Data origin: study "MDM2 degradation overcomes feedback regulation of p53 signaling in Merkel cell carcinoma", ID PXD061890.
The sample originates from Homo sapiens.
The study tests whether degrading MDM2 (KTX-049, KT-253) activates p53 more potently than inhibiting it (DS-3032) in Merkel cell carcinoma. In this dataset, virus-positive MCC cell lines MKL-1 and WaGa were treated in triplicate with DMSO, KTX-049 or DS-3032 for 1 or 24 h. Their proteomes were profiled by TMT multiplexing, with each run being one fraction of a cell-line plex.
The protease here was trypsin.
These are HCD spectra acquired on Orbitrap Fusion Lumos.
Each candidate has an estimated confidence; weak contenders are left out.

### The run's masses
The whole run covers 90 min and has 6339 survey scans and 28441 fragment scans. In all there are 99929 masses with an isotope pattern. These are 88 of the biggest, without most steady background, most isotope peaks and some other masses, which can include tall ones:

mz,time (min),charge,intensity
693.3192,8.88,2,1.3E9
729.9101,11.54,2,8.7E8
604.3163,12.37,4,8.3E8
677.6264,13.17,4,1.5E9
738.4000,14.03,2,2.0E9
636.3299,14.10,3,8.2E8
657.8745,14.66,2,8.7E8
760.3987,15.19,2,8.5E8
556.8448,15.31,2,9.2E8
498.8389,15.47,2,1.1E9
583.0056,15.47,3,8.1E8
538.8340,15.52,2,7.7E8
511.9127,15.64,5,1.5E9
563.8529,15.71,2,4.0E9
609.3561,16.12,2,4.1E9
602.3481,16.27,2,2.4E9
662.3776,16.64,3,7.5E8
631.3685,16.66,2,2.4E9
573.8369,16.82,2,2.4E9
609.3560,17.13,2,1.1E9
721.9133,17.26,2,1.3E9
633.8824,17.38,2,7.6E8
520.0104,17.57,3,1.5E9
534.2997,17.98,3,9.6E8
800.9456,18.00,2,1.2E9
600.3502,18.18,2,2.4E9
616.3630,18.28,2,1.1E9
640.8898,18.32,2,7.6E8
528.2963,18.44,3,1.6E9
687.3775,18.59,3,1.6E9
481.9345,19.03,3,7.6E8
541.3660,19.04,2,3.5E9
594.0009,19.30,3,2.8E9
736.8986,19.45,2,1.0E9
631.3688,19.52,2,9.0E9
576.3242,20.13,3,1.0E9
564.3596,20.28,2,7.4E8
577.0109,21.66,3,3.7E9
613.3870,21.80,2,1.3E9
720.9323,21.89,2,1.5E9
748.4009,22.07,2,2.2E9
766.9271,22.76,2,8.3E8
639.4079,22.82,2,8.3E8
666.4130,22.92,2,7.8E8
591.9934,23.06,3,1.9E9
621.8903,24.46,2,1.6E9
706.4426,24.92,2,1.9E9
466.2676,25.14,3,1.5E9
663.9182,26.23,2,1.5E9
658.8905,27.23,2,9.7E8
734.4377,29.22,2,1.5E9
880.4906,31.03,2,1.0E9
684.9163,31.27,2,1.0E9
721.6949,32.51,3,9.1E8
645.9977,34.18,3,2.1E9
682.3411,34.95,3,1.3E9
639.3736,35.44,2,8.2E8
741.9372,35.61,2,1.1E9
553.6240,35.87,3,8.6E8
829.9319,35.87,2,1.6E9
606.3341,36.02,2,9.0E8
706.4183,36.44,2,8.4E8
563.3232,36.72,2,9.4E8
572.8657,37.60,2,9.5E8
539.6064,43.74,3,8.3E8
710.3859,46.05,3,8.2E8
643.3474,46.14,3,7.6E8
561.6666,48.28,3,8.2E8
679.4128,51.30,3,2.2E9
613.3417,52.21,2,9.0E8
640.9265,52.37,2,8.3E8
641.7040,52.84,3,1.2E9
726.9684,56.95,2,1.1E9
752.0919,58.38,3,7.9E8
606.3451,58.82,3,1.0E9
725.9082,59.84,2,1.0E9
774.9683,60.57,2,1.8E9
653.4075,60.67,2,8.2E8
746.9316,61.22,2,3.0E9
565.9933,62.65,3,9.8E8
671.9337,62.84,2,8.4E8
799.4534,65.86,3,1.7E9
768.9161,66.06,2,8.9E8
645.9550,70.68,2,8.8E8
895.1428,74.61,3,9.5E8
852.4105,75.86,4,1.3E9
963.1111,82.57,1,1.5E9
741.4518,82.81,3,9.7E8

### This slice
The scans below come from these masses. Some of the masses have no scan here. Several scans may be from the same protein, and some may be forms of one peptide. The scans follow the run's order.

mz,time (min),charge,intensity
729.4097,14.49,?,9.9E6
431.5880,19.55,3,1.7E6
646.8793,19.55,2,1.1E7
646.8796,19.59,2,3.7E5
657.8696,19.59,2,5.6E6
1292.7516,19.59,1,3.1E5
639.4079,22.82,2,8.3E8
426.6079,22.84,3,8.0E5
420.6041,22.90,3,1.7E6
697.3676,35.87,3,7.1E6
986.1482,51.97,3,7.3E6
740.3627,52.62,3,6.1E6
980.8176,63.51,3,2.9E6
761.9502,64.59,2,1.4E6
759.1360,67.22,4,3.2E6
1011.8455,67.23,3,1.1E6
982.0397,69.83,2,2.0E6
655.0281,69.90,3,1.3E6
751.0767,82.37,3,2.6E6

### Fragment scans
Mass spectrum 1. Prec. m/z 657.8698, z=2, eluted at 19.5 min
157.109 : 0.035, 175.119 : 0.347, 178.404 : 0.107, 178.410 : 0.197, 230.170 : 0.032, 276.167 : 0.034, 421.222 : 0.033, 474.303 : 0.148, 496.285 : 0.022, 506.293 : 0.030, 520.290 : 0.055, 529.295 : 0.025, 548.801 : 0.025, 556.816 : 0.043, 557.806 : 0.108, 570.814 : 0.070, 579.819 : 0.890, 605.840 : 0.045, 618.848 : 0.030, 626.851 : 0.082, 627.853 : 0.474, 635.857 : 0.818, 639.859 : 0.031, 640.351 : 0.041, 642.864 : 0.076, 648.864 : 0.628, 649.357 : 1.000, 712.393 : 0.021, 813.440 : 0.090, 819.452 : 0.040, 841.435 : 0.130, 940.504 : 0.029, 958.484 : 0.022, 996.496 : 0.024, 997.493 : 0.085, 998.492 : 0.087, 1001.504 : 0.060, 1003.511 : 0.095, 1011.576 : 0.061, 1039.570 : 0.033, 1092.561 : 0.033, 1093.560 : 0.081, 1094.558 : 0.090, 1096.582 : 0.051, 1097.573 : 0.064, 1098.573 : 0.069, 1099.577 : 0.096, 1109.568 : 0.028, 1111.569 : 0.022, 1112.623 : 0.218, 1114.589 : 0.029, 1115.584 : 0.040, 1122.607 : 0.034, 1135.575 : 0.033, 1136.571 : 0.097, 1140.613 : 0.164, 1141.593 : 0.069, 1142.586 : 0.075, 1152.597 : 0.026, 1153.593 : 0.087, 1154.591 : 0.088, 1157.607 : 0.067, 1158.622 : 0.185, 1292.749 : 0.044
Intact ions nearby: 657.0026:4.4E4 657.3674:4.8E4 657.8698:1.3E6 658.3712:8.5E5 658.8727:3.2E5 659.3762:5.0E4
Call: (tmtpro)-SAINEVVTR plus a sodium ion in place of a proton (+21.982 Da), site not determined
Assignment confidence: 40%
Close rivals: other, 60%
Source protein: Large ribosomal subunit protein eL31 (RPL31, P62899), if the peptide is right
Marked peaks:
157.109 : 0.035 (y1-H2O), 175.119 : 0.347 (y1), 178.404 : 0.107 (none), 178.410 : 0.197 (none), 230.170 : 0.032 (none), 276.167 : 0.034 (y2), 421.222 : 0.033 (none), 474.303 : 0.148 (y4), 496.285 : 0.022 (none), 506.293 : 0.030 (none), 520.290 : 0.055 (none), 529.295 : 0.025 (none), 548.801 : 0.025 (none), 556.816 : 0.043 (none), 557.806 : 0.108 (none), 570.814 : 0.070 (none), 579.819 : 0.890 (none), 605.840 : 0.045 (none), 618.848 : 0.030 (none), 626.851 : 0.082 (none), 627.853 : 0.474 (none), 635.857 : 0.818 (none), 639.859 : 0.031 (none), 640.351 : 0.041 (none), 642.864 : 0.076 (none), 648.864 : 0.628 (precursor-H2O++), 649.357 : 1.000 (precursor-NH3++), 712.393 : 0.021 (none), 813.440 : 0.090 (a5), 819.452 : 0.040 (none), 841.435 : 0.130 (b5), 940.504 : 0.029 (b6), 958.484 : 0.022 (none), 996.496 : 0.024 (none), 997.493 : 0.085 (none), 998.492 : 0.087 (none), 1001.504 : 0.060 (none), 1003.511 : 0.095 (none), 1011.576 : 0.061 (a7), 1039.570 : 0.033 (b7), 1092.561 : 0.033 (none), 1093.560 : 0.081 (none), 1094.558 : 0.090 (none), 1096.582 : 0.051 (none), 1097.573 : 0.064 (none), 1098.573 : 0.069 (none), 1099.577 : 0.096 (none), 1109.568 : 0.028 (none), 1111.569 : 0.022 (none), 1112.623 : 0.218 (a8), 1114.589 : 0.029 (none), 1115.584 : 0.040 (none), 1122.607 : 0.034 (b8-H2O), 1135.575 : 0.033 (none), 1136.571 : 0.097 (none), 1140.613 : 0.164 (b8), 1141.593 : 0.069 (none), 1142.586 : 0.075 (none), 1152.597 : 0.026 (none), 1153.593 : 0.087 (none), 1154.591 : 0.088 (none), 1157.607 : 0.067 (none), 1158.622 : 0.185 (none), 1292.749 : 0.044 (none)

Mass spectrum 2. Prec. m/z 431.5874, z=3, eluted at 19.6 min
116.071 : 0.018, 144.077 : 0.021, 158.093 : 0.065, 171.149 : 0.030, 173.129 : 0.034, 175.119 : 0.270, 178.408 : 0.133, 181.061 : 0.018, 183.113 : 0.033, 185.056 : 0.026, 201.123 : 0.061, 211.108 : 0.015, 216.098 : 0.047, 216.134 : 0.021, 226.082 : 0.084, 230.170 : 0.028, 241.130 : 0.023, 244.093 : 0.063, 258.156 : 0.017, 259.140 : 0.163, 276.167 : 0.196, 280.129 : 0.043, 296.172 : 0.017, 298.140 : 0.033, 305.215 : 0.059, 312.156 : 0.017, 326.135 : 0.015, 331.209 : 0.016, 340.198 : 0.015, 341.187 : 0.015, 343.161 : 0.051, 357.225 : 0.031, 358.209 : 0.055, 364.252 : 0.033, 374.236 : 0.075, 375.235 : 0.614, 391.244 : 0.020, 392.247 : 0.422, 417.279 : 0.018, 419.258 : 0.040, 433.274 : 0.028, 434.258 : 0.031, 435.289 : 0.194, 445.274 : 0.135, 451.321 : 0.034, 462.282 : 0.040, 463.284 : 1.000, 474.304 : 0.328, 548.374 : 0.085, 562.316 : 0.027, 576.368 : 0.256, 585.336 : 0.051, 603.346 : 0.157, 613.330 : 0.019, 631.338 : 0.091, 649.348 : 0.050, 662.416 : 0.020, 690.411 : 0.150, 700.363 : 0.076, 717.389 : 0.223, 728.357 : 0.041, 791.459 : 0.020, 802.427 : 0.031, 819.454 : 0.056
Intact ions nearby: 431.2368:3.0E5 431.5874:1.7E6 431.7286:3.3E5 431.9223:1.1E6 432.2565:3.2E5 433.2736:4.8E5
Call: (tmtpro)-SAINEVVTR
Assignment confidence: 99%
Source protein: Large ribosomal subunit protein eL31 (RPL31, P62899)
Marked peaks:
116.071 : 0.018 (none), 144.077 : 0.021 (none), 158.093 : 0.065 (y1-NH3), 171.149 : 0.030 (none), 173.129 : 0.034 (internal VT-CO), 175.119 : 0.270 (y1), 178.408 : 0.133 (none), 181.061 : 0.018 (none), 183.113 : 0.033 (internal VT-H2O), 185.056 : 0.026 (none), 201.123 : 0.061 (internal VT), 211.108 : 0.015 (none), 216.098 : 0.047 (internal NE-CO), 216.134 : 0.021 (none), 226.082 : 0.084 (internal NE-H2O), 230.170 : 0.028 (none), 241.130 : 0.023 (none), 244.093 : 0.063 (internal NE), 258.156 : 0.017 (y2-H2O), 259.140 : 0.163 (y2-NH3), 276.167 : 0.196 (y2), 280.129 : 0.043 (none), 296.172 : 0.017 (none), 298.140 : 0.033 (none), 305.215 : 0.059 (tag ion), 312.156 : 0.017 (none), 326.135 : 0.015 (none), 331.209 : 0.016 (none), 340.198 : 0.015 (none), 341.187 : 0.015 (none), 343.161 : 0.051 (internal NEV), 357.225 : 0.031 (y3-H2O), 358.209 : 0.055 (y3-NH3), 364.252 : 0.033 (a1), 374.236 : 0.075 (none), 375.235 : 0.614 (y3), 391.244 : 0.020 (none), 392.247 : 0.422 (b1), 417.279 : 0.018 (none), 419.258 : 0.040 (none), 433.274 : 0.028 (none), 434.258 : 0.031 (none), 435.289 : 0.194 (a2), 445.274 : 0.135 (b2-H2O), 451.321 : 0.034 (none), 462.282 : 0.040 (none), 463.284 : 1.000 (b2), 474.304 : 0.328 (y4), 548.374 : 0.085 (a3), 562.316 : 0.027 (none), 576.368 : 0.256 (b3), 585.336 : 0.051 (y5-H2O), 603.346 : 0.157 (y5), 613.330 : 0.019 (none), 631.338 : 0.091 (none), 649.348 : 0.050 (none), 662.416 : 0.020 (a4), 690.411 : 0.150 (b4), 700.363 : 0.076 (y6-NH3), 717.389 : 0.223 (y6), 728.357 : 0.041 (none), 791.459 : 0.020 (a5), 802.427 : 0.031 (b5-NH3), 819.454 : 0.056 (b5)

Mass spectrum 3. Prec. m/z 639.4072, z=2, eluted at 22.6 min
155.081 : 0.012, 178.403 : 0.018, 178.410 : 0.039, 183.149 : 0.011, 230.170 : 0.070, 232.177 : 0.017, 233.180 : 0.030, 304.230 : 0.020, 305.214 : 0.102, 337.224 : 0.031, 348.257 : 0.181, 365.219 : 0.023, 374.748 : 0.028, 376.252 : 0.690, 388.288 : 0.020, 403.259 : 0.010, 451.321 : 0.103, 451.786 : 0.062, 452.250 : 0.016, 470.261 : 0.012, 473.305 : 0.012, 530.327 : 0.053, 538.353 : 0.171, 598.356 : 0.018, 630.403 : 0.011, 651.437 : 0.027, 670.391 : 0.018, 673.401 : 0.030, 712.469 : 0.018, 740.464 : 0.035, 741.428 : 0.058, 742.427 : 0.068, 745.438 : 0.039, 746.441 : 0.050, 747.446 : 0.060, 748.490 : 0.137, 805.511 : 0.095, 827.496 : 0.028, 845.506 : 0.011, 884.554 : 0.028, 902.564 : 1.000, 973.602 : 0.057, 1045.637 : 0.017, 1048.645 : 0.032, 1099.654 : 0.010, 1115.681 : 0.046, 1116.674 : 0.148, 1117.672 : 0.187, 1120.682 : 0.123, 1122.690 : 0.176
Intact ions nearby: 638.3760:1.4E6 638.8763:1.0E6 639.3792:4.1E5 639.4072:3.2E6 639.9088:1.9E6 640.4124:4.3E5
Call: (tmtpro)-APGPLSK(tmtpro)
Assignment confidence: 99%
Source protein: Transcription intermediary factor 1-beta (TRIM28, Q13263)
Marked peaks:
155.081 : 0.012 (internal PG), 178.403 : 0.018 (none), 178.410 : 0.039 (none), 183.149 : 0.011 (none), 230.170 : 0.070 (none), 232.177 : 0.017 (none), 233.180 : 0.030 (none), 304.230 : 0.020 (none), 305.214 : 0.102 (tag ion), 337.224 : 0.031 (none), 348.257 : 0.181 (a1), 365.219 : 0.023 (internal PGPL), 374.748 : 0.028 (y4++), 376.252 : 0.690 (b1), 388.288 : 0.020 (none), 403.259 : 0.010 (y5++), 451.321 : 0.103 (y1), 451.786 : 0.062 (y6++), 452.250 : 0.016 (internal PGPLS), 470.261 : 0.012 (none), 473.305 : 0.012 (b2), 530.327 : 0.053 (b3), 538.353 : 0.171 (y2), 598.356 : 0.018 (none), 630.403 : 0.011 (precursor-H2O++), 651.437 : 0.027 (y3), 670.391 : 0.018 (none), 673.401 : 0.030 (none), 712.469 : 0.018 (a5), 740.464 : 0.035 (b5), 741.428 : 0.058 (none), 742.427 : 0.068 (none), 745.438 : 0.039 (none), 746.441 : 0.050 (none), 747.446 : 0.060 (none), 748.490 : 0.137 (y4), 805.511 : 0.095 (y5), 827.496 : 0.028 (b6), 845.506 : 0.011 (none), 884.554 : 0.028 (y6-H2O), 902.564 : 1.000 (y6), 973.602 : 0.057 (none), 1045.637 : 0.017 (none), 1048.645 : 0.032 (none), 1099.654 : 0.010 (none), 1115.681 : 0.046 (none), 1116.674 : 0.148 (none), 1117.672 : 0.187 (none), 1120.682 : 0.123 (none), 1122.690 : 0.176 (none)

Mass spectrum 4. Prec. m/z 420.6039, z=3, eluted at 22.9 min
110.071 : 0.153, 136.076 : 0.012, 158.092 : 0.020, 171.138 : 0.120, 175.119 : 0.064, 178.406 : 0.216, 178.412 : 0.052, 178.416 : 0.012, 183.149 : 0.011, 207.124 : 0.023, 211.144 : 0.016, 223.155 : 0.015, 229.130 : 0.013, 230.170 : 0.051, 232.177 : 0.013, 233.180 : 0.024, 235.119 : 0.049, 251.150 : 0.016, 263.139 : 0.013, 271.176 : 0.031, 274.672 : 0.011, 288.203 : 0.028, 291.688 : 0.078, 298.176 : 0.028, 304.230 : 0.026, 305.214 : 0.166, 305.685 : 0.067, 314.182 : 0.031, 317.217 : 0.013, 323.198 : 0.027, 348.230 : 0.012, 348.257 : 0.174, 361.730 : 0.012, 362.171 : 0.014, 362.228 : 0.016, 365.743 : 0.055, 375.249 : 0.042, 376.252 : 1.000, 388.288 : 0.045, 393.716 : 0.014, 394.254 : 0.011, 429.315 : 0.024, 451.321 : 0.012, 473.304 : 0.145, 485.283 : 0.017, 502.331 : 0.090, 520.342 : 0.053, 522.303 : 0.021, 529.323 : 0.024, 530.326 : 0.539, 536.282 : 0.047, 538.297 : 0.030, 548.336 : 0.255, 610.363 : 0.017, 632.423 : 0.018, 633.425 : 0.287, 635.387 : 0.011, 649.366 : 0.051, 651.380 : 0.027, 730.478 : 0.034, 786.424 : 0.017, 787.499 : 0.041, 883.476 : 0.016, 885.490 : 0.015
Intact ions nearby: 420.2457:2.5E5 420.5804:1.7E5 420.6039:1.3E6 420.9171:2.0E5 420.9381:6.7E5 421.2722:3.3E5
Compared with scan 3, the neutral mass is about 18.01 Da lighter. Shared peaks include that scan's b1, b2, b3 and y1. Moved by the same mass, divided by the ion's charge: scan 3's y2 to 520.342, y3 to 633.425, y4 to 730.478, y4++ to 365.743, y5 to 787.499.
Call: (tmtpro)-APGPLS(-h2o)K(tmtpro)
Assignment confidence: 90%
Source protein: Transcription intermediary factor 1-beta (TRIM28, Q13263)
Marked peaks:
110.071 : 0.153 (none), 136.076 : 0.012 (none), 158.092 : 0.020 (none), 171.138 : 0.120 (none), 175.119 : 0.064 (none), 178.406 : 0.216 (none), 178.412 : 0.052 (none), 178.416 : 0.012 (none), 183.149 : 0.011 (internal PL-CO), 207.124 : 0.023 (none), 211.144 : 0.016 (internal PL), 223.155 : 0.015 (none), 229.130 : 0.013 (none), 230.170 : 0.051 (none), 232.177 : 0.013 (none), 233.180 : 0.024 (none), 235.119 : 0.049 (none), 251.150 : 0.016 (none), 263.139 : 0.013 (none), 271.176 : 0.031 (none), 274.672 : 0.011 (none), 288.203 : 0.028 (none), 291.688 : 0.078 (none), 298.176 : 0.028 (none), 304.230 : 0.026 (none), 305.214 : 0.166 (tag ion), 305.685 : 0.067 (none), 314.182 : 0.031 (none), 317.217 : 0.013 (y3++), 323.198 : 0.027 (none), 348.230 : 0.012 (none), 348.257 : 0.174 (a1), 361.730 : 0.012 (none), 362.171 : 0.014 (none), 362.228 : 0.016 (none), 365.743 : 0.055 (y4++), 375.249 : 0.042 (none), 376.252 : 1.000 (b1), 388.288 : 0.045 (none), 393.716 : 0.014 (none), 394.254 : 0.011 (y5++), 429.315 : 0.024 (none), 451.321 : 0.012 (y1), 473.304 : 0.145 (b2), 485.283 : 0.017 (none), 502.331 : 0.090 (a3), 520.342 : 0.053 (y2), 522.303 : 0.021 (none), 529.323 : 0.024 (none), 530.326 : 0.539 (b3), 536.282 : 0.047 (none), 538.297 : 0.030 (none), 548.336 : 0.255 (none), 610.363 : 0.017 (none), 632.423 : 0.018 (none), 633.425 : 0.287 (y3), 635.387 : 0.011 (none), 649.366 : 0.051 (none), 651.380 : 0.027 (none), 730.478 : 0.034 (y4), 786.424 : 0.017 (none), 787.499 : 0.041 (y5), 883.476 : 0.016 (none), 885.490 : 0.015 (none)

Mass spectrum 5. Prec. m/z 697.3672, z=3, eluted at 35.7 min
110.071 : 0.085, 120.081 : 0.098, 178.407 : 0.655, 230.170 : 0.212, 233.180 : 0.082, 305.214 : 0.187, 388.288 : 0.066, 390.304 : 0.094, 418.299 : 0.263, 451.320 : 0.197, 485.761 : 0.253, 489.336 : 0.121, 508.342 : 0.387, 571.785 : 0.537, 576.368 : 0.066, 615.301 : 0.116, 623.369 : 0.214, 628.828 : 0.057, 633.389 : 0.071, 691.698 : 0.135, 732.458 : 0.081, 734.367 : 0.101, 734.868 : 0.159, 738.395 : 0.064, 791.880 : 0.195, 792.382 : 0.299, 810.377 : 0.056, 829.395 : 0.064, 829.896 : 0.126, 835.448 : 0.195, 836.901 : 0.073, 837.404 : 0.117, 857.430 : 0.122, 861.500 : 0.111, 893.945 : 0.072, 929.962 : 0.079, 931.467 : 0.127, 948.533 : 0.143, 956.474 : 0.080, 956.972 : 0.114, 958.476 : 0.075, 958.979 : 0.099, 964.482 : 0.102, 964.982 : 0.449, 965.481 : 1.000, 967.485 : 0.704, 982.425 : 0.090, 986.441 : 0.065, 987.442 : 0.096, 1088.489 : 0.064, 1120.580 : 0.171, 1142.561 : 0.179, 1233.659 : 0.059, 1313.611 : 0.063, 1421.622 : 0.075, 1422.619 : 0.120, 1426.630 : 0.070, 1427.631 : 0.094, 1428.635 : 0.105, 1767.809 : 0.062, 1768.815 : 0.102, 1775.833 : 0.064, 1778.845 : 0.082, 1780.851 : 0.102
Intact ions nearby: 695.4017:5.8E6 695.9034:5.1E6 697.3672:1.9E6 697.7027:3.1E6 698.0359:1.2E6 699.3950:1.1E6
Call: (tmtpro)-LASGVEGSDIPDDGK(tmtpro) plus a sodium ion in place of a proton (+21.982 Da), site not determined
Assignment confidence: 90%
Source protein: Serine/threonine-protein kinase OSR1 (OXSR1, O95747)
Marked peaks:
110.071 : 0.085 (none), 120.081 : 0.098 (none), 178.407 : 0.655 (none), 230.170 : 0.212 (none), 233.180 : 0.082 (none), 305.214 : 0.187 (tag ion), 388.288 : 0.066 (none), 390.304 : 0.094 (a1), 418.299 : 0.263 (b1), 451.320 : 0.197 (y1), 485.761 : 0.253 (none), 489.336 : 0.121 (b2), 508.342 : 0.387 (y2), 571.785 : 0.537 (none), 576.368 : 0.066 (b3), 615.301 : 0.116 (y9++), 623.369 : 0.214 (y3), 628.828 : 0.057 (none), 633.389 : 0.071 (b4), 691.698 : 0.135 (precursor-NH3+++), 732.458 : 0.081 (b5), 734.367 : 0.101 (none), 734.868 : 0.159 (none), 738.395 : 0.064 (y4), 791.880 : 0.195 (none), 792.382 : 0.299 (y13-H2O++), 810.377 : 0.056 (none), 829.395 : 0.064 (none), 829.896 : 0.126 (none), 835.448 : 0.195 (y5), 836.901 : 0.073 (y14++), 837.404 : 0.117 (y14++ M+1), 857.430 : 0.122 (none), 861.500 : 0.111 (b6), 893.945 : 0.072 (none), 929.962 : 0.079 (none), 931.467 : 0.127 (none), 948.533 : 0.143 (y6), 956.474 : 0.080 (none), 956.972 : 0.114 (none), 958.476 : 0.075 (none), 958.979 : 0.099 (none), 964.482 : 0.102 (none), 964.982 : 0.449 (none), 965.481 : 1.000 (none), 967.485 : 0.704 (none), 982.425 : 0.090 (none), 986.441 : 0.065 (none), 987.442 : 0.096 (none), 1088.489 : 0.064 (none), 1120.580 : 0.171 (none), 1142.561 : 0.179 (b9), 1233.659 : 0.059 (none), 1313.611 : 0.063 (none), 1421.622 : 0.075 (none), 1422.619 : 0.120 (none), 1426.630 : 0.070 (none), 1427.631 : 0.094 (none), 1428.635 : 0.105 (none), 1767.809 : 0.062 (none), 1768.815 : 0.102 (none), 1775.833 : 0.064 (none), 1778.845 : 0.082 (none), 1780.851 : 0.102 (none)

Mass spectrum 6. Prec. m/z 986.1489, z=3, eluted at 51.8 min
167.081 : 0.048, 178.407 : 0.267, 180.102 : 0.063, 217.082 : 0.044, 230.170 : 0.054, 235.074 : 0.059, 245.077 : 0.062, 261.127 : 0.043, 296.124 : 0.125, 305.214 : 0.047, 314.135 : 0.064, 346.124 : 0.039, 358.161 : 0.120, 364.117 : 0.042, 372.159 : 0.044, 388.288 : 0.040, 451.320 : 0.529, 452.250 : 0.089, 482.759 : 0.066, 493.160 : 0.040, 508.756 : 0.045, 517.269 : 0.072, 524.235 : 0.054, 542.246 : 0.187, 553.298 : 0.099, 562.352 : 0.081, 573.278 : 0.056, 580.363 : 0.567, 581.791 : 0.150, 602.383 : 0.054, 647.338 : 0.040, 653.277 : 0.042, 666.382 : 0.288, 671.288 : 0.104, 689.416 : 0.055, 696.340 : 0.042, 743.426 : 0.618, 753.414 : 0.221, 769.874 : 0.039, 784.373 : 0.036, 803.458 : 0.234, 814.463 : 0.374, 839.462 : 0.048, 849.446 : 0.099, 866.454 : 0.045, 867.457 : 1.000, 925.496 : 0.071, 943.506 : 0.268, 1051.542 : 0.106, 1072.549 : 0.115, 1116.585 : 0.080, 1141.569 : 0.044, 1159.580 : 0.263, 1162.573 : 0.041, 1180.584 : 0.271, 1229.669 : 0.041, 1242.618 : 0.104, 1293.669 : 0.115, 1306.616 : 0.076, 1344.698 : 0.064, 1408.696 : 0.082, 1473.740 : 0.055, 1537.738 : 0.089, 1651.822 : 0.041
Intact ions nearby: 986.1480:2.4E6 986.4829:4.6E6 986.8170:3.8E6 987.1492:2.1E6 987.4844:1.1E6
Call: (tmtpro)-M(ox)TLSNPSELDELM(ox)SEEAYEK(tmtpro)
Assignment confidence: 99%
Source protein: Glycine cleavage system H protein, mitochondrial (GCSH, P23434)
Marked peaks:
167.081 : 0.048 (none), 178.407 : 0.267 (none), 180.102 : 0.063 (none), 217.082 : 0.044 (internal SE), 230.170 : 0.054 (none), 235.074 : 0.059 (internal M(ox)S), 245.077 : 0.062 (internal DE), 261.127 : 0.043 (internal LM(ox)), 296.124 : 0.125 (internal PSE-H2O), 305.214 : 0.047 (tag ion), 314.135 : 0.064 (internal PSE), 346.124 : 0.039 (internal SEE), 358.161 : 0.120 (internal ELD), 364.117 : 0.042 (internal M(ox)SE), 372.159 : 0.044 (none), 388.288 : 0.040 (none), 451.320 : 0.529 (y1), 452.250 : 0.089 (b1), 482.759 : 0.066 (none), 493.160 : 0.040 (internal M(ox)SEE), 508.756 : 0.045 (none), 517.269 : 0.072 (none), 524.235 : 0.054 (none), 542.246 : 0.187 (internal PSELD), 553.298 : 0.099 (b2), 562.352 : 0.081 (y2-H2O), 573.278 : 0.056 (none), 580.363 : 0.567 (y2), 581.791 : 0.150 (none), 602.383 : 0.054 (b3-CH4SO), 647.338 : 0.040 (none), 653.277 : 0.042 (none), 666.382 : 0.288 (b3), 671.288 : 0.104 (internal PSELDE), 689.416 : 0.055 (b4-CH4SO), 696.340 : 0.042 (none), 743.426 : 0.618 (y3), 753.414 : 0.221 (b4), 769.874 : 0.039 (none), 784.373 : 0.036 (none), 803.458 : 0.234 (b5-CH4SO), 814.463 : 0.374 (y4), 839.462 : 0.048 (a5), 849.446 : 0.099 (b5-H2O), 866.454 : 0.045 (none), 867.457 : 1.000 (b5), 925.496 : 0.071 (y5-H2O), 943.506 : 0.268 (y5), 1051.542 : 0.106 (b7), 1072.549 : 0.115 (y6), 1116.585 : 0.080 (b8-CH4SO), 1141.569 : 0.044 (y7-H2O), 1159.580 : 0.263 (y7), 1162.573 : 0.041 (b8-H2O), 1180.584 : 0.271 (b8), 1229.669 : 0.041 (b9-CH4SO), 1242.618 : 0.104 (y8-CH4SO), 1293.669 : 0.115 (b9), 1306.616 : 0.076 (y8), 1344.698 : 0.064 (b10-CH4SO), 1408.696 : 0.082 (b10), 1473.740 : 0.055 (b11-CH4SO), 1537.738 : 0.089 (b11), 1651.822 : 0.041 (none)

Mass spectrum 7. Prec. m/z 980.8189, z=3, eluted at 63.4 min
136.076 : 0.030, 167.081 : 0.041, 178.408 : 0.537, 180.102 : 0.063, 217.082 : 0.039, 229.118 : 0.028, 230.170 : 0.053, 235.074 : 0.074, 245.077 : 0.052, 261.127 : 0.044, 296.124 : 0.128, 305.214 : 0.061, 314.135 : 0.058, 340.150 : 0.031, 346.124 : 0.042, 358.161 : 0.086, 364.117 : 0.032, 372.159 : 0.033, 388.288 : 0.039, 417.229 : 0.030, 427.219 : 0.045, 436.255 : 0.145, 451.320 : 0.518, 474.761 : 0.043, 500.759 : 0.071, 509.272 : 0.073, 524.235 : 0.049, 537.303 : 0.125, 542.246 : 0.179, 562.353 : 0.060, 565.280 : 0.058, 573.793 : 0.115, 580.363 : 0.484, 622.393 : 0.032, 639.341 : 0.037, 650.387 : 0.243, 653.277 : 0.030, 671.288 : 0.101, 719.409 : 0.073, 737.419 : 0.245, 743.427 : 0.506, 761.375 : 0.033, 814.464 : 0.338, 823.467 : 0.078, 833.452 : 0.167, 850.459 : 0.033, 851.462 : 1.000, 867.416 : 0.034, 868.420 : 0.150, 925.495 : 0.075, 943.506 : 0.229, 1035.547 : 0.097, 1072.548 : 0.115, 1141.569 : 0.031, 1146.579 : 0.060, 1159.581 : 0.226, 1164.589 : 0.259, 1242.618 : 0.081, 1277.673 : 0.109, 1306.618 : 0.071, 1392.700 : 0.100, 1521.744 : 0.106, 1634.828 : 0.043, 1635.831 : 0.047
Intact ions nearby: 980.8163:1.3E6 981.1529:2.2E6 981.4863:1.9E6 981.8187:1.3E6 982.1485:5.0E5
Relative to scan 6, this peptide measures about 15.99 Da lighter. The peaks in common include that scan's y1, y2, y3, y4, y5, y6, y7 and y8. Moved by the same mass: scan 6's b1 to 436.255, b2 to 537.303, b3 to 650.387, b4 to 737.419, b5 to 851.462.
Call: (tmtpro)-MTLSNPSELDELM(ox)SEEAYEK(tmtpro)
Assignment confidence: 99%
Source protein: Glycine cleavage system H protein, mitochondrial (GCSH, P23434)
Marked peaks:
136.076 : 0.030 (imm(Y)), 167.081 : 0.041 (none), 178.408 : 0.537 (none), 180.102 : 0.063 (none), 217.082 : 0.039 (internal SE), 229.118 : 0.028 (internal LD), 230.170 : 0.053 (none), 235.074 : 0.074 (internal M(ox)S), 245.077 : 0.052 (internal DE), 261.127 : 0.044 (internal LM(ox)), 296.124 : 0.128 (internal PSE-H2O), 305.214 : 0.061 (tag ion), 314.135 : 0.058 (internal PSE), 340.150 : 0.031 (internal ELD-H2O), 346.124 : 0.042 (internal SEE), 358.161 : 0.086 (internal ELD), 364.117 : 0.032 (internal M(ox)SE), 372.159 : 0.033 (none), 388.288 : 0.039 (none), 417.229 : 0.030 (none), 427.219 : 0.045 (internal PSEL), 436.255 : 0.145 (b1), 451.320 : 0.518 (y1), 474.761 : 0.043 (none), 500.759 : 0.071 (none), 509.272 : 0.073 (none), 524.235 : 0.049 (none), 537.303 : 0.125 (b2), 542.246 : 0.179 (internal PSELD), 562.353 : 0.060 (y2-H2O), 565.280 : 0.058 (none), 573.793 : 0.115 (none), 580.363 : 0.484 (y2), 622.393 : 0.032 (a3), 639.341 : 0.037 (none), 650.387 : 0.243 (b3), 653.277 : 0.030 (none), 671.288 : 0.101 (internal PSELDE), 719.409 : 0.073 (b4-H2O), 737.419 : 0.245 (b4), 743.427 : 0.506 (y3), 761.375 : 0.033 (none), 814.464 : 0.338 (y4), 823.467 : 0.078 (a5), 833.452 : 0.167 (b5-H2O), 850.459 : 0.033 (none), 851.462 : 1.000 (b5), 867.416 : 0.034 (none), 868.420 : 0.150 (none), 925.495 : 0.075 (y5-H2O), 943.506 : 0.229 (y5), 1035.547 : 0.097 (b7), 1072.548 : 0.115 (y6), 1141.569 : 0.031 (y7-H2O), 1146.579 : 0.060 (b8-H2O), 1159.581 : 0.226 (y7), 1164.589 : 0.259 (b8), 1242.618 : 0.081 (y8-CH4SO), 1277.673 : 0.109 (b9), 1306.618 : 0.071 (y8), 1392.700 : 0.100 (b10), 1521.744 : 0.106 (b11), 1634.828 : 0.043 (b12), 1635.831 : 0.047 (b12 M+1)

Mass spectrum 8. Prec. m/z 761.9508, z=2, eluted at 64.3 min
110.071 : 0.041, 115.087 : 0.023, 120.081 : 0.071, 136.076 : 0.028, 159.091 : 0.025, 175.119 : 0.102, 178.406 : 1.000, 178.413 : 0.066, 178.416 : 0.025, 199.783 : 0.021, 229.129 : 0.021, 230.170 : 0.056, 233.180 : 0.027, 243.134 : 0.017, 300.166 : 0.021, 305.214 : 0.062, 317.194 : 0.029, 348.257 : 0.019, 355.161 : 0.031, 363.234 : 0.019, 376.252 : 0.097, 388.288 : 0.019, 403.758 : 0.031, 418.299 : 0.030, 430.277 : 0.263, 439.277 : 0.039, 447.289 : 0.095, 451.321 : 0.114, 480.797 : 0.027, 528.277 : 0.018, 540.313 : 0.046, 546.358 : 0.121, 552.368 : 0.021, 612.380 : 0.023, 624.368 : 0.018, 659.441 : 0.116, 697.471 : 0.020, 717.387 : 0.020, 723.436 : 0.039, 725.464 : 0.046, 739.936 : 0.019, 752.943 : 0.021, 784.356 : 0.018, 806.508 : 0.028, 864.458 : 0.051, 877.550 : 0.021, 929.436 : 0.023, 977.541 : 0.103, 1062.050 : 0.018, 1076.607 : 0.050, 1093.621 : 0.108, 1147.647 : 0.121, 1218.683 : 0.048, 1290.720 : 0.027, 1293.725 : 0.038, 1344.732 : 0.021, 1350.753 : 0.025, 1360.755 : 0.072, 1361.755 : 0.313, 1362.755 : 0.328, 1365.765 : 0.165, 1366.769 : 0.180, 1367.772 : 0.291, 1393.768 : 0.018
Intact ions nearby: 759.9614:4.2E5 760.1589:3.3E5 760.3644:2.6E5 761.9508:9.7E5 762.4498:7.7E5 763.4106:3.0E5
Call: (tmtpro)-AAVLFATDIAAR
Assignment confidence: 99%
Source protein: Probable ATP-dependent RNA helicase DDX10 (DDX10, Q13206)
Marked peaks:
110.071 : 0.041 (none), 115.087 : 0.023 (none), 120.081 : 0.071 (imm(F)), 136.076 : 0.028 (none), 159.091 : 0.025 (none), 175.119 : 0.102 (y1), 178.406 : 1.000 (none), 178.413 : 0.066 (none), 178.416 : 0.025 (none), 199.783 : 0.021 (none), 229.129 : 0.021 (y2-NH3), 230.170 : 0.056 (none), 233.180 : 0.027 (none), 243.134 : 0.017 (none), 300.166 : 0.021 (y3-NH3), 305.214 : 0.062 (tag ion), 317.194 : 0.029 (y3), 348.257 : 0.019 (a1), 355.161 : 0.031 (none), 363.234 : 0.019 (none), 376.252 : 0.097 (b1), 388.288 : 0.019 (none), 403.758 : 0.031 (none), 418.299 : 0.030 (none), 430.277 : 0.263 (y4), 439.277 : 0.039 (none), 447.289 : 0.095 (b2), 451.321 : 0.114 (none), 480.797 : 0.027 (none), 528.277 : 0.018 (y5-NH3), 540.313 : 0.046 (none), 546.358 : 0.121 (b3), 552.368 : 0.021 (none), 612.380 : 0.023 (none), 624.368 : 0.018 (none), 659.441 : 0.116 (b4), 697.471 : 0.020 (none), 717.387 : 0.020 (y7), 723.436 : 0.039 (none), 725.464 : 0.046 (none), 739.936 : 0.019 (none), 752.943 : 0.021 (precursor-H2O++), 784.356 : 0.018 (none), 806.508 : 0.028 (b5), 864.458 : 0.051 (y8), 877.550 : 0.021 (b6), 929.436 : 0.023 (none), 977.541 : 0.103 (y9), 1062.050 : 0.018 (none), 1076.607 : 0.050 (y10), 1093.621 : 0.108 (b8), 1147.647 : 0.121 (y11), 1218.683 : 0.048 (none), 1290.720 : 0.027 (none), 1293.725 : 0.038 (none), 1344.732 : 0.021 (none), 1350.753 : 0.025 (none), 1360.755 : 0.072 (none), 1361.755 : 0.313 (none), 1362.755 : 0.328 (none), 1365.765 : 0.165 (none), 1366.769 : 0.180 (none), 1367.772 : 0.291 (none), 1393.768 : 0.018 (none)

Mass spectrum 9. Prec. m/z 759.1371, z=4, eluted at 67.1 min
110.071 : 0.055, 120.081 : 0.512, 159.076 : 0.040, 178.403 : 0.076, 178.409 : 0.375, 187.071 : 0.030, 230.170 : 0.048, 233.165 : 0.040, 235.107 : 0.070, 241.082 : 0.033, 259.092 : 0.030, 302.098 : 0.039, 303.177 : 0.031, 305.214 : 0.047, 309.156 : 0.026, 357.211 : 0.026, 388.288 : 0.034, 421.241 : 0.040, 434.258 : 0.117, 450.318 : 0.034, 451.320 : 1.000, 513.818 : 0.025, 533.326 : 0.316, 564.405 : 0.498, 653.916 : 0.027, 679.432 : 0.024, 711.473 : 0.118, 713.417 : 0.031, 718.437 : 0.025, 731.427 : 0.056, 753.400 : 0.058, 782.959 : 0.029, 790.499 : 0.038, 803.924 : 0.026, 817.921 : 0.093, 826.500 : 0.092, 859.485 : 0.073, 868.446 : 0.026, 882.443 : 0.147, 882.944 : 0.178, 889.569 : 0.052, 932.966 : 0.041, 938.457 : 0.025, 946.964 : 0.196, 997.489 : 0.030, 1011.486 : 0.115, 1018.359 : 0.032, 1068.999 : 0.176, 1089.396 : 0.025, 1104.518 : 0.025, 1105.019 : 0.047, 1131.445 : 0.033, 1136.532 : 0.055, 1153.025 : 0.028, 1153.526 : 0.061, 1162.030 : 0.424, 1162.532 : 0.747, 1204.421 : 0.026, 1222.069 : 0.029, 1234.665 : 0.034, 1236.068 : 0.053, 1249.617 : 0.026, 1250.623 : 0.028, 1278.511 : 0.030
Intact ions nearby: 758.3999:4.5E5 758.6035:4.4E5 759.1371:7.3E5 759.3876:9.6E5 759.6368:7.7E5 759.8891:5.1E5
Call: (tmtpro)-EVPTQFLDRDEEEEDADFLK(tmtpro)
Assignment confidence: 99%
Source protein: Probable ATP-dependent RNA helicase DDX10 (DDX10, Q13206)
Marked peaks:
110.071 : 0.055 (none), 120.081 : 0.512 (imm(F)), 159.076 : 0.040 (internal DA-CO), 178.403 : 0.076 (none), 178.409 : 0.375 (none), 187.071 : 0.030 (internal DA), 230.170 : 0.048 (none), 233.165 : 0.040 (none), 235.107 : 0.070 (none), 241.082 : 0.033 (internal EE-H2O), 259.092 : 0.030 (internal EE), 302.098 : 0.039 (internal DAD), 303.177 : 0.031 (none), 305.214 : 0.047 (tag ion), 309.156 : 0.026 (none), 357.211 : 0.026 (none), 388.288 : 0.034 (none), 421.241 : 0.040 (none), 434.258 : 0.117 (b1), 450.318 : 0.034 (none), 451.320 : 1.000 (y1), 513.818 : 0.025 (none), 533.326 : 0.316 (b2), 564.405 : 0.498 (y2), 653.916 : 0.027 (none), 679.432 : 0.024 (none), 711.473 : 0.118 (y3), 713.417 : 0.031 (b4-H2O), 718.437 : 0.025 (none), 731.427 : 0.056 (b4), 753.400 : 0.058 (b10++), 782.959 : 0.029 (none), 790.499 : 0.038 (none), 803.924 : 0.026 (none), 817.921 : 0.093 (b11++), 826.500 : 0.092 (y4), 859.485 : 0.073 (b5), 868.446 : 0.026 (none), 882.443 : 0.147 (b12++), 882.944 : 0.178 (b12++ M+1), 889.569 : 0.052 (none), 932.966 : 0.041 (none), 938.457 : 0.025 (b13-NH3++), 946.964 : 0.196 (b13++), 997.489 : 0.030 (none), 1011.486 : 0.115 (b14++), 1018.359 : 0.032 (none), 1068.999 : 0.176 (b15++), 1089.396 : 0.025 (none), 1104.518 : 0.025 (b16++), 1105.019 : 0.047 (b16++ M+1), 1131.445 : 0.033 (none), 1136.532 : 0.055 (none), 1153.025 : 0.028 (b17-H2O++), 1153.526 : 0.061 (b17-NH3++), 1162.030 : 0.424 (b17++), 1162.532 : 0.747 (b17++ M+1), 1204.421 : 0.026 (none), 1222.069 : 0.029 (none), 1234.665 : 0.034 (b8), 1236.068 : 0.053 (none), 1249.617 : 0.026 (none), 1250.623 : 0.028 (none), 1278.511 : 0.030 (none)

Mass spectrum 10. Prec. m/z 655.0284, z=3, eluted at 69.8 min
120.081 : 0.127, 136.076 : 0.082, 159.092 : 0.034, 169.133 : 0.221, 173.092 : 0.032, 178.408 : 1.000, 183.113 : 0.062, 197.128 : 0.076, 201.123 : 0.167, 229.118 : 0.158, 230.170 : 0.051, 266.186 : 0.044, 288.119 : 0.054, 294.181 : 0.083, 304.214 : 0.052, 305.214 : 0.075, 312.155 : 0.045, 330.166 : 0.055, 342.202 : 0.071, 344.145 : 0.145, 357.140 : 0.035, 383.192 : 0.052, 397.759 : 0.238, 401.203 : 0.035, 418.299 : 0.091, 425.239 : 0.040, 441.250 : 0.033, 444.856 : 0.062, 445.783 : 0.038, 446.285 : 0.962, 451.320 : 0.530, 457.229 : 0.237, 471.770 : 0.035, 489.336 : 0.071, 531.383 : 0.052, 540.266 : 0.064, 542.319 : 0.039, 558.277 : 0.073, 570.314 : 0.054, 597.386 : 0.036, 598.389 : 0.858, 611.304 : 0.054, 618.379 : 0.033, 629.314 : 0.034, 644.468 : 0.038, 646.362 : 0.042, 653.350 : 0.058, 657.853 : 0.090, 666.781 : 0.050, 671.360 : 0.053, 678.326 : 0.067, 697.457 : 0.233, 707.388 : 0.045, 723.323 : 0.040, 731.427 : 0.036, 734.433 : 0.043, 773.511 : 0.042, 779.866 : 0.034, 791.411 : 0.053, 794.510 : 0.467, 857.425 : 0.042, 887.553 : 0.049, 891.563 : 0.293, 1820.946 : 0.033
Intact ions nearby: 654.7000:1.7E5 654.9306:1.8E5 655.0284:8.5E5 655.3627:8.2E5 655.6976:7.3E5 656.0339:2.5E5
Call: LDLDLTADSQPPVFK(tmtpro)
Assignment confidence: 99%
Source protein: Transcription intermediary factor 1-beta (TRIM28, Q13263)
Marked peaks:
120.081 : 0.127 (imm(F)), 136.076 : 0.082 (none), 159.092 : 0.034 (none), 169.133 : 0.221 (internal PV-CO), 173.092 : 0.032 (internal TA), 178.408 : 1.000 (none), 183.113 : 0.062 (none), 197.128 : 0.076 (internal PV), 201.123 : 0.167 (a2), 229.118 : 0.158 (b2), 230.170 : 0.051 (none), 266.186 : 0.044 (none), 288.119 : 0.054 (internal TAD), 294.181 : 0.083 (internal PPV), 304.214 : 0.052 (none), 305.214 : 0.075 (tag ion), 312.155 : 0.045 (internal DLT-H2O), 330.166 : 0.055 (internal DLT), 342.202 : 0.071 (b3), 344.145 : 0.145 (internal DLD), 357.140 : 0.035 (none), 383.192 : 0.052 (none), 397.759 : 0.238 (y4++), 401.203 : 0.035 (internal DLTA), 418.299 : 0.091 (none), 425.239 : 0.040 (none), 441.250 : 0.033 (internal PPVF), 444.856 : 0.062 (none), 445.783 : 0.038 (none), 446.285 : 0.962 (y5++), 451.320 : 0.530 (y1), 457.229 : 0.237 (b4), 471.770 : 0.035 (none), 489.336 : 0.071 (none), 531.383 : 0.052 (none), 540.266 : 0.064 (none), 542.319 : 0.039 (a5), 558.277 : 0.073 (none), 570.314 : 0.054 (b5), 597.386 : 0.036 (none), 598.389 : 0.858 (y2), 611.304 : 0.054 (none), 618.379 : 0.033 (none), 629.314 : 0.034 (none), 644.468 : 0.038 (none), 646.362 : 0.042 (none), 653.350 : 0.058 (b6-H2O), 657.853 : 0.090 (none), 666.781 : 0.050 (none), 671.360 : 0.053 (b6), 678.326 : 0.067 (none), 697.457 : 0.233 (y3), 707.388 : 0.045 (none), 723.323 : 0.040 (none), 731.427 : 0.036 (none), 734.433 : 0.043 (none), 773.511 : 0.042 (none), 779.866 : 0.034 (none), 791.411 : 0.053 (none), 794.510 : 0.467 (y4), 857.425 : 0.042 (b8), 887.553 : 0.049 (none), 891.563 : 0.293 (y5), 1820.946 : 0.033 (none)

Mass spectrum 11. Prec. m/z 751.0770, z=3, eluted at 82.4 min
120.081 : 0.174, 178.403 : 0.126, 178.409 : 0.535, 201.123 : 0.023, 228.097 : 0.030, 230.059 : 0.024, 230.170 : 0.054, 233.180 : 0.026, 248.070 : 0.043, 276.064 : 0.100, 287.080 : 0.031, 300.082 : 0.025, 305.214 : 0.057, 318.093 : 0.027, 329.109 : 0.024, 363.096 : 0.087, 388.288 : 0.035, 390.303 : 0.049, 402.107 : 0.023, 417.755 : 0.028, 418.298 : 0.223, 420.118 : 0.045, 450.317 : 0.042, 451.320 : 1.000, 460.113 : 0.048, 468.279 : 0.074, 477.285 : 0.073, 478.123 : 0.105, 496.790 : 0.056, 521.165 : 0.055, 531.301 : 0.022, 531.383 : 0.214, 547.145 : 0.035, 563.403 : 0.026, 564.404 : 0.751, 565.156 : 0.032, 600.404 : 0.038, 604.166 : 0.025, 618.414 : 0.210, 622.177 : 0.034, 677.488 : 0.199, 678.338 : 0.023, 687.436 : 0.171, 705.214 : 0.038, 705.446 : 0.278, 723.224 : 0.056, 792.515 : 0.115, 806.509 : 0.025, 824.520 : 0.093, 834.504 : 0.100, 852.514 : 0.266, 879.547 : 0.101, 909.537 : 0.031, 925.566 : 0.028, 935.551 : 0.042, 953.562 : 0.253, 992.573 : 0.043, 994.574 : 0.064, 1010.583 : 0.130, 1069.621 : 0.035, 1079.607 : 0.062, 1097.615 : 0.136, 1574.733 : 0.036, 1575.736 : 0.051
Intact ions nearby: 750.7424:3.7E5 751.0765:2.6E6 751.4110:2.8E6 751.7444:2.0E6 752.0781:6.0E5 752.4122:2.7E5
Call: (tmtpro)-LLSSFTGSC(cam)DSDLLK(tmtpro)
Assignment confidence: 99%
Source protein: Histone-lysine N-methyltransferase SETD1B (SETD1B, Q9UPS6)
Marked peaks:
120.081 : 0.174 (imm(F)), 178.403 : 0.126 (none), 178.409 : 0.535 (none), 201.123 : 0.023 (internal LS), 228.097 : 0.030 (none), 230.059 : 0.024 (internal SC(cam)-H2O), 230.170 : 0.054 (none), 233.180 : 0.026 (none), 248.070 : 0.043 (internal SC(cam)), 276.064 : 0.100 (internal C(cam)D), 287.080 : 0.031 (none), 300.082 : 0.025 (internal DSD-H2O), 305.214 : 0.057 (tag ion), 318.093 : 0.027 (internal DSD), 329.109 : 0.024 (none), 363.096 : 0.087 (internal SC(cam)D), 388.288 : 0.035 (none), 390.303 : 0.049 (a1), 402.107 : 0.023 (none), 417.755 : 0.028 (none), 418.298 : 0.223 (b1), 420.118 : 0.045 (internal GSC(cam)D), 450.317 : 0.042 (none), 451.320 : 1.000 (y1), 460.113 : 0.048 (none), 468.279 : 0.074 (none), 477.285 : 0.073 (none), 478.123 : 0.105 (internal C(cam)DSD), 496.790 : 0.056 (none), 521.165 : 0.055 (none), 531.301 : 0.022 (none), 531.383 : 0.214 (b2), 547.145 : 0.035 (none), 563.403 : 0.026 (none), 564.404 : 0.751 (y2), 565.156 : 0.032 (none), 600.404 : 0.038 (b3-H2O), 604.166 : 0.025 (none), 618.414 : 0.210 (b3), 622.177 : 0.034 (none), 677.488 : 0.199 (y3), 678.338 : 0.023 (none), 687.436 : 0.171 (b4-H2O), 705.214 : 0.038 (none), 705.446 : 0.278 (b4), 723.224 : 0.056 (none), 792.515 : 0.115 (y4), 806.509 : 0.025 (none), 824.520 : 0.093 (a5), 834.504 : 0.100 (b5-H2O), 852.514 : 0.266 (b5), 879.547 : 0.101 (y5), 909.537 : 0.031 (none), 925.566 : 0.028 (a6), 935.551 : 0.042 (b6-H2O), 953.562 : 0.253 (b6), 992.573 : 0.043 (b7-H2O), 994.574 : 0.064 (y6), 1010.583 : 0.130 (b7), 1069.621 : 0.035 (a8), 1079.607 : 0.062 (b8-H2O), 1097.615 : 0.136 (b8), 1574.733 : 0.036 (b12), 1575.736 : 0.051 (b12 M+1)

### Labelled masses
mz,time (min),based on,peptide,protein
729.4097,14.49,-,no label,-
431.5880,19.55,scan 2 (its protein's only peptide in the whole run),(tmtpro)-SAINEVVTR,RPL31 (rests on one peptide)
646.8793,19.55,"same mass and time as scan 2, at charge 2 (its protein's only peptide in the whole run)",(tmtpro)-SAINEVVTR,RPL31 (rests on one peptide)
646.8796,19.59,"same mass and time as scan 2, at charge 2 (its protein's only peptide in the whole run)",(tmtpro)-SAINEVVTR,RPL31 (rests on one peptide)
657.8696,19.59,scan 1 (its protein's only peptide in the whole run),(tmtpro)-SAINEVVTR with a sodium ion in place of a proton (+21.982 Da); the site is not settled (only a guess),"RPL31, if the peptide is right (rests on one peptide)"
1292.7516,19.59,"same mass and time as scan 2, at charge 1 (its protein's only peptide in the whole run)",(tmtpro)-SAINEVVTR,RPL31 (rests on one peptide)
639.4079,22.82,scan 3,(tmtpro)-APGPLSK(tmtpro),TRIM28
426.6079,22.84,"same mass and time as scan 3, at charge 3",(tmtpro)-APGPLSK(tmtpro),TRIM28
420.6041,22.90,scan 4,(tmtpro)-APGPLS(-h2o)K(tmtpro),TRIM28
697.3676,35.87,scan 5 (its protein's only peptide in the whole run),(tmtpro)-LASGVEGSDIPDDGK(tmtpro) + a sodium ion in place of a proton (+21.982 Da) (site open),OXSR1 (rests on one peptide)
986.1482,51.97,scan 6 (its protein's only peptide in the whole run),(tmtpro)-M(ox)TLSNPSELDELM(ox)SEEAYEK(tmtpro),GCSH (rests on one peptide)
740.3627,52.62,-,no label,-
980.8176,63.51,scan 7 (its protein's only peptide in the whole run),(tmtpro)-MTLSNPSELDELM(ox)SEEAYEK(tmtpro),GCSH (rests on one peptide)
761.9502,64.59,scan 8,(tmtpro)-AAVLFATDIAAR,DDX10
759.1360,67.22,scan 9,(tmtpro)-EVPTQFLDRDEEEEDADFLK(tmtpro),DDX10
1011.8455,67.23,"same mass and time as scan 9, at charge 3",(tmtpro)-EVPTQFLDRDEEEEDADFLK(tmtpro),DDX10
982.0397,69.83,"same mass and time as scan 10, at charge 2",LDLDLTADSQPPVFK(tmtpro),TRIM28
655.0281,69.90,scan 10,LDLDLTADSQPPVFK(tmtpro),TRIM28
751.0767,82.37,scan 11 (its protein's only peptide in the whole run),(tmtpro)-LLSSFTGSC(cam)DSDLLK(tmtpro),SETD1B (rests on one peptide)

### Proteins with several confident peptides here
- Scans 3, 4 and 10: 2 peptides of Transcription intermediary factor 1-beta (TRIM28, Q13263). These scans cover residues 428-434 and 493-507 of its 835 residues.
- Scans 8 and 9: 2 peptides of Probable ATP-dependent RNA helicase DDX10 (DDX10, Q13206). These scans cover residues 366-377 and 618-637 of its 875 residues.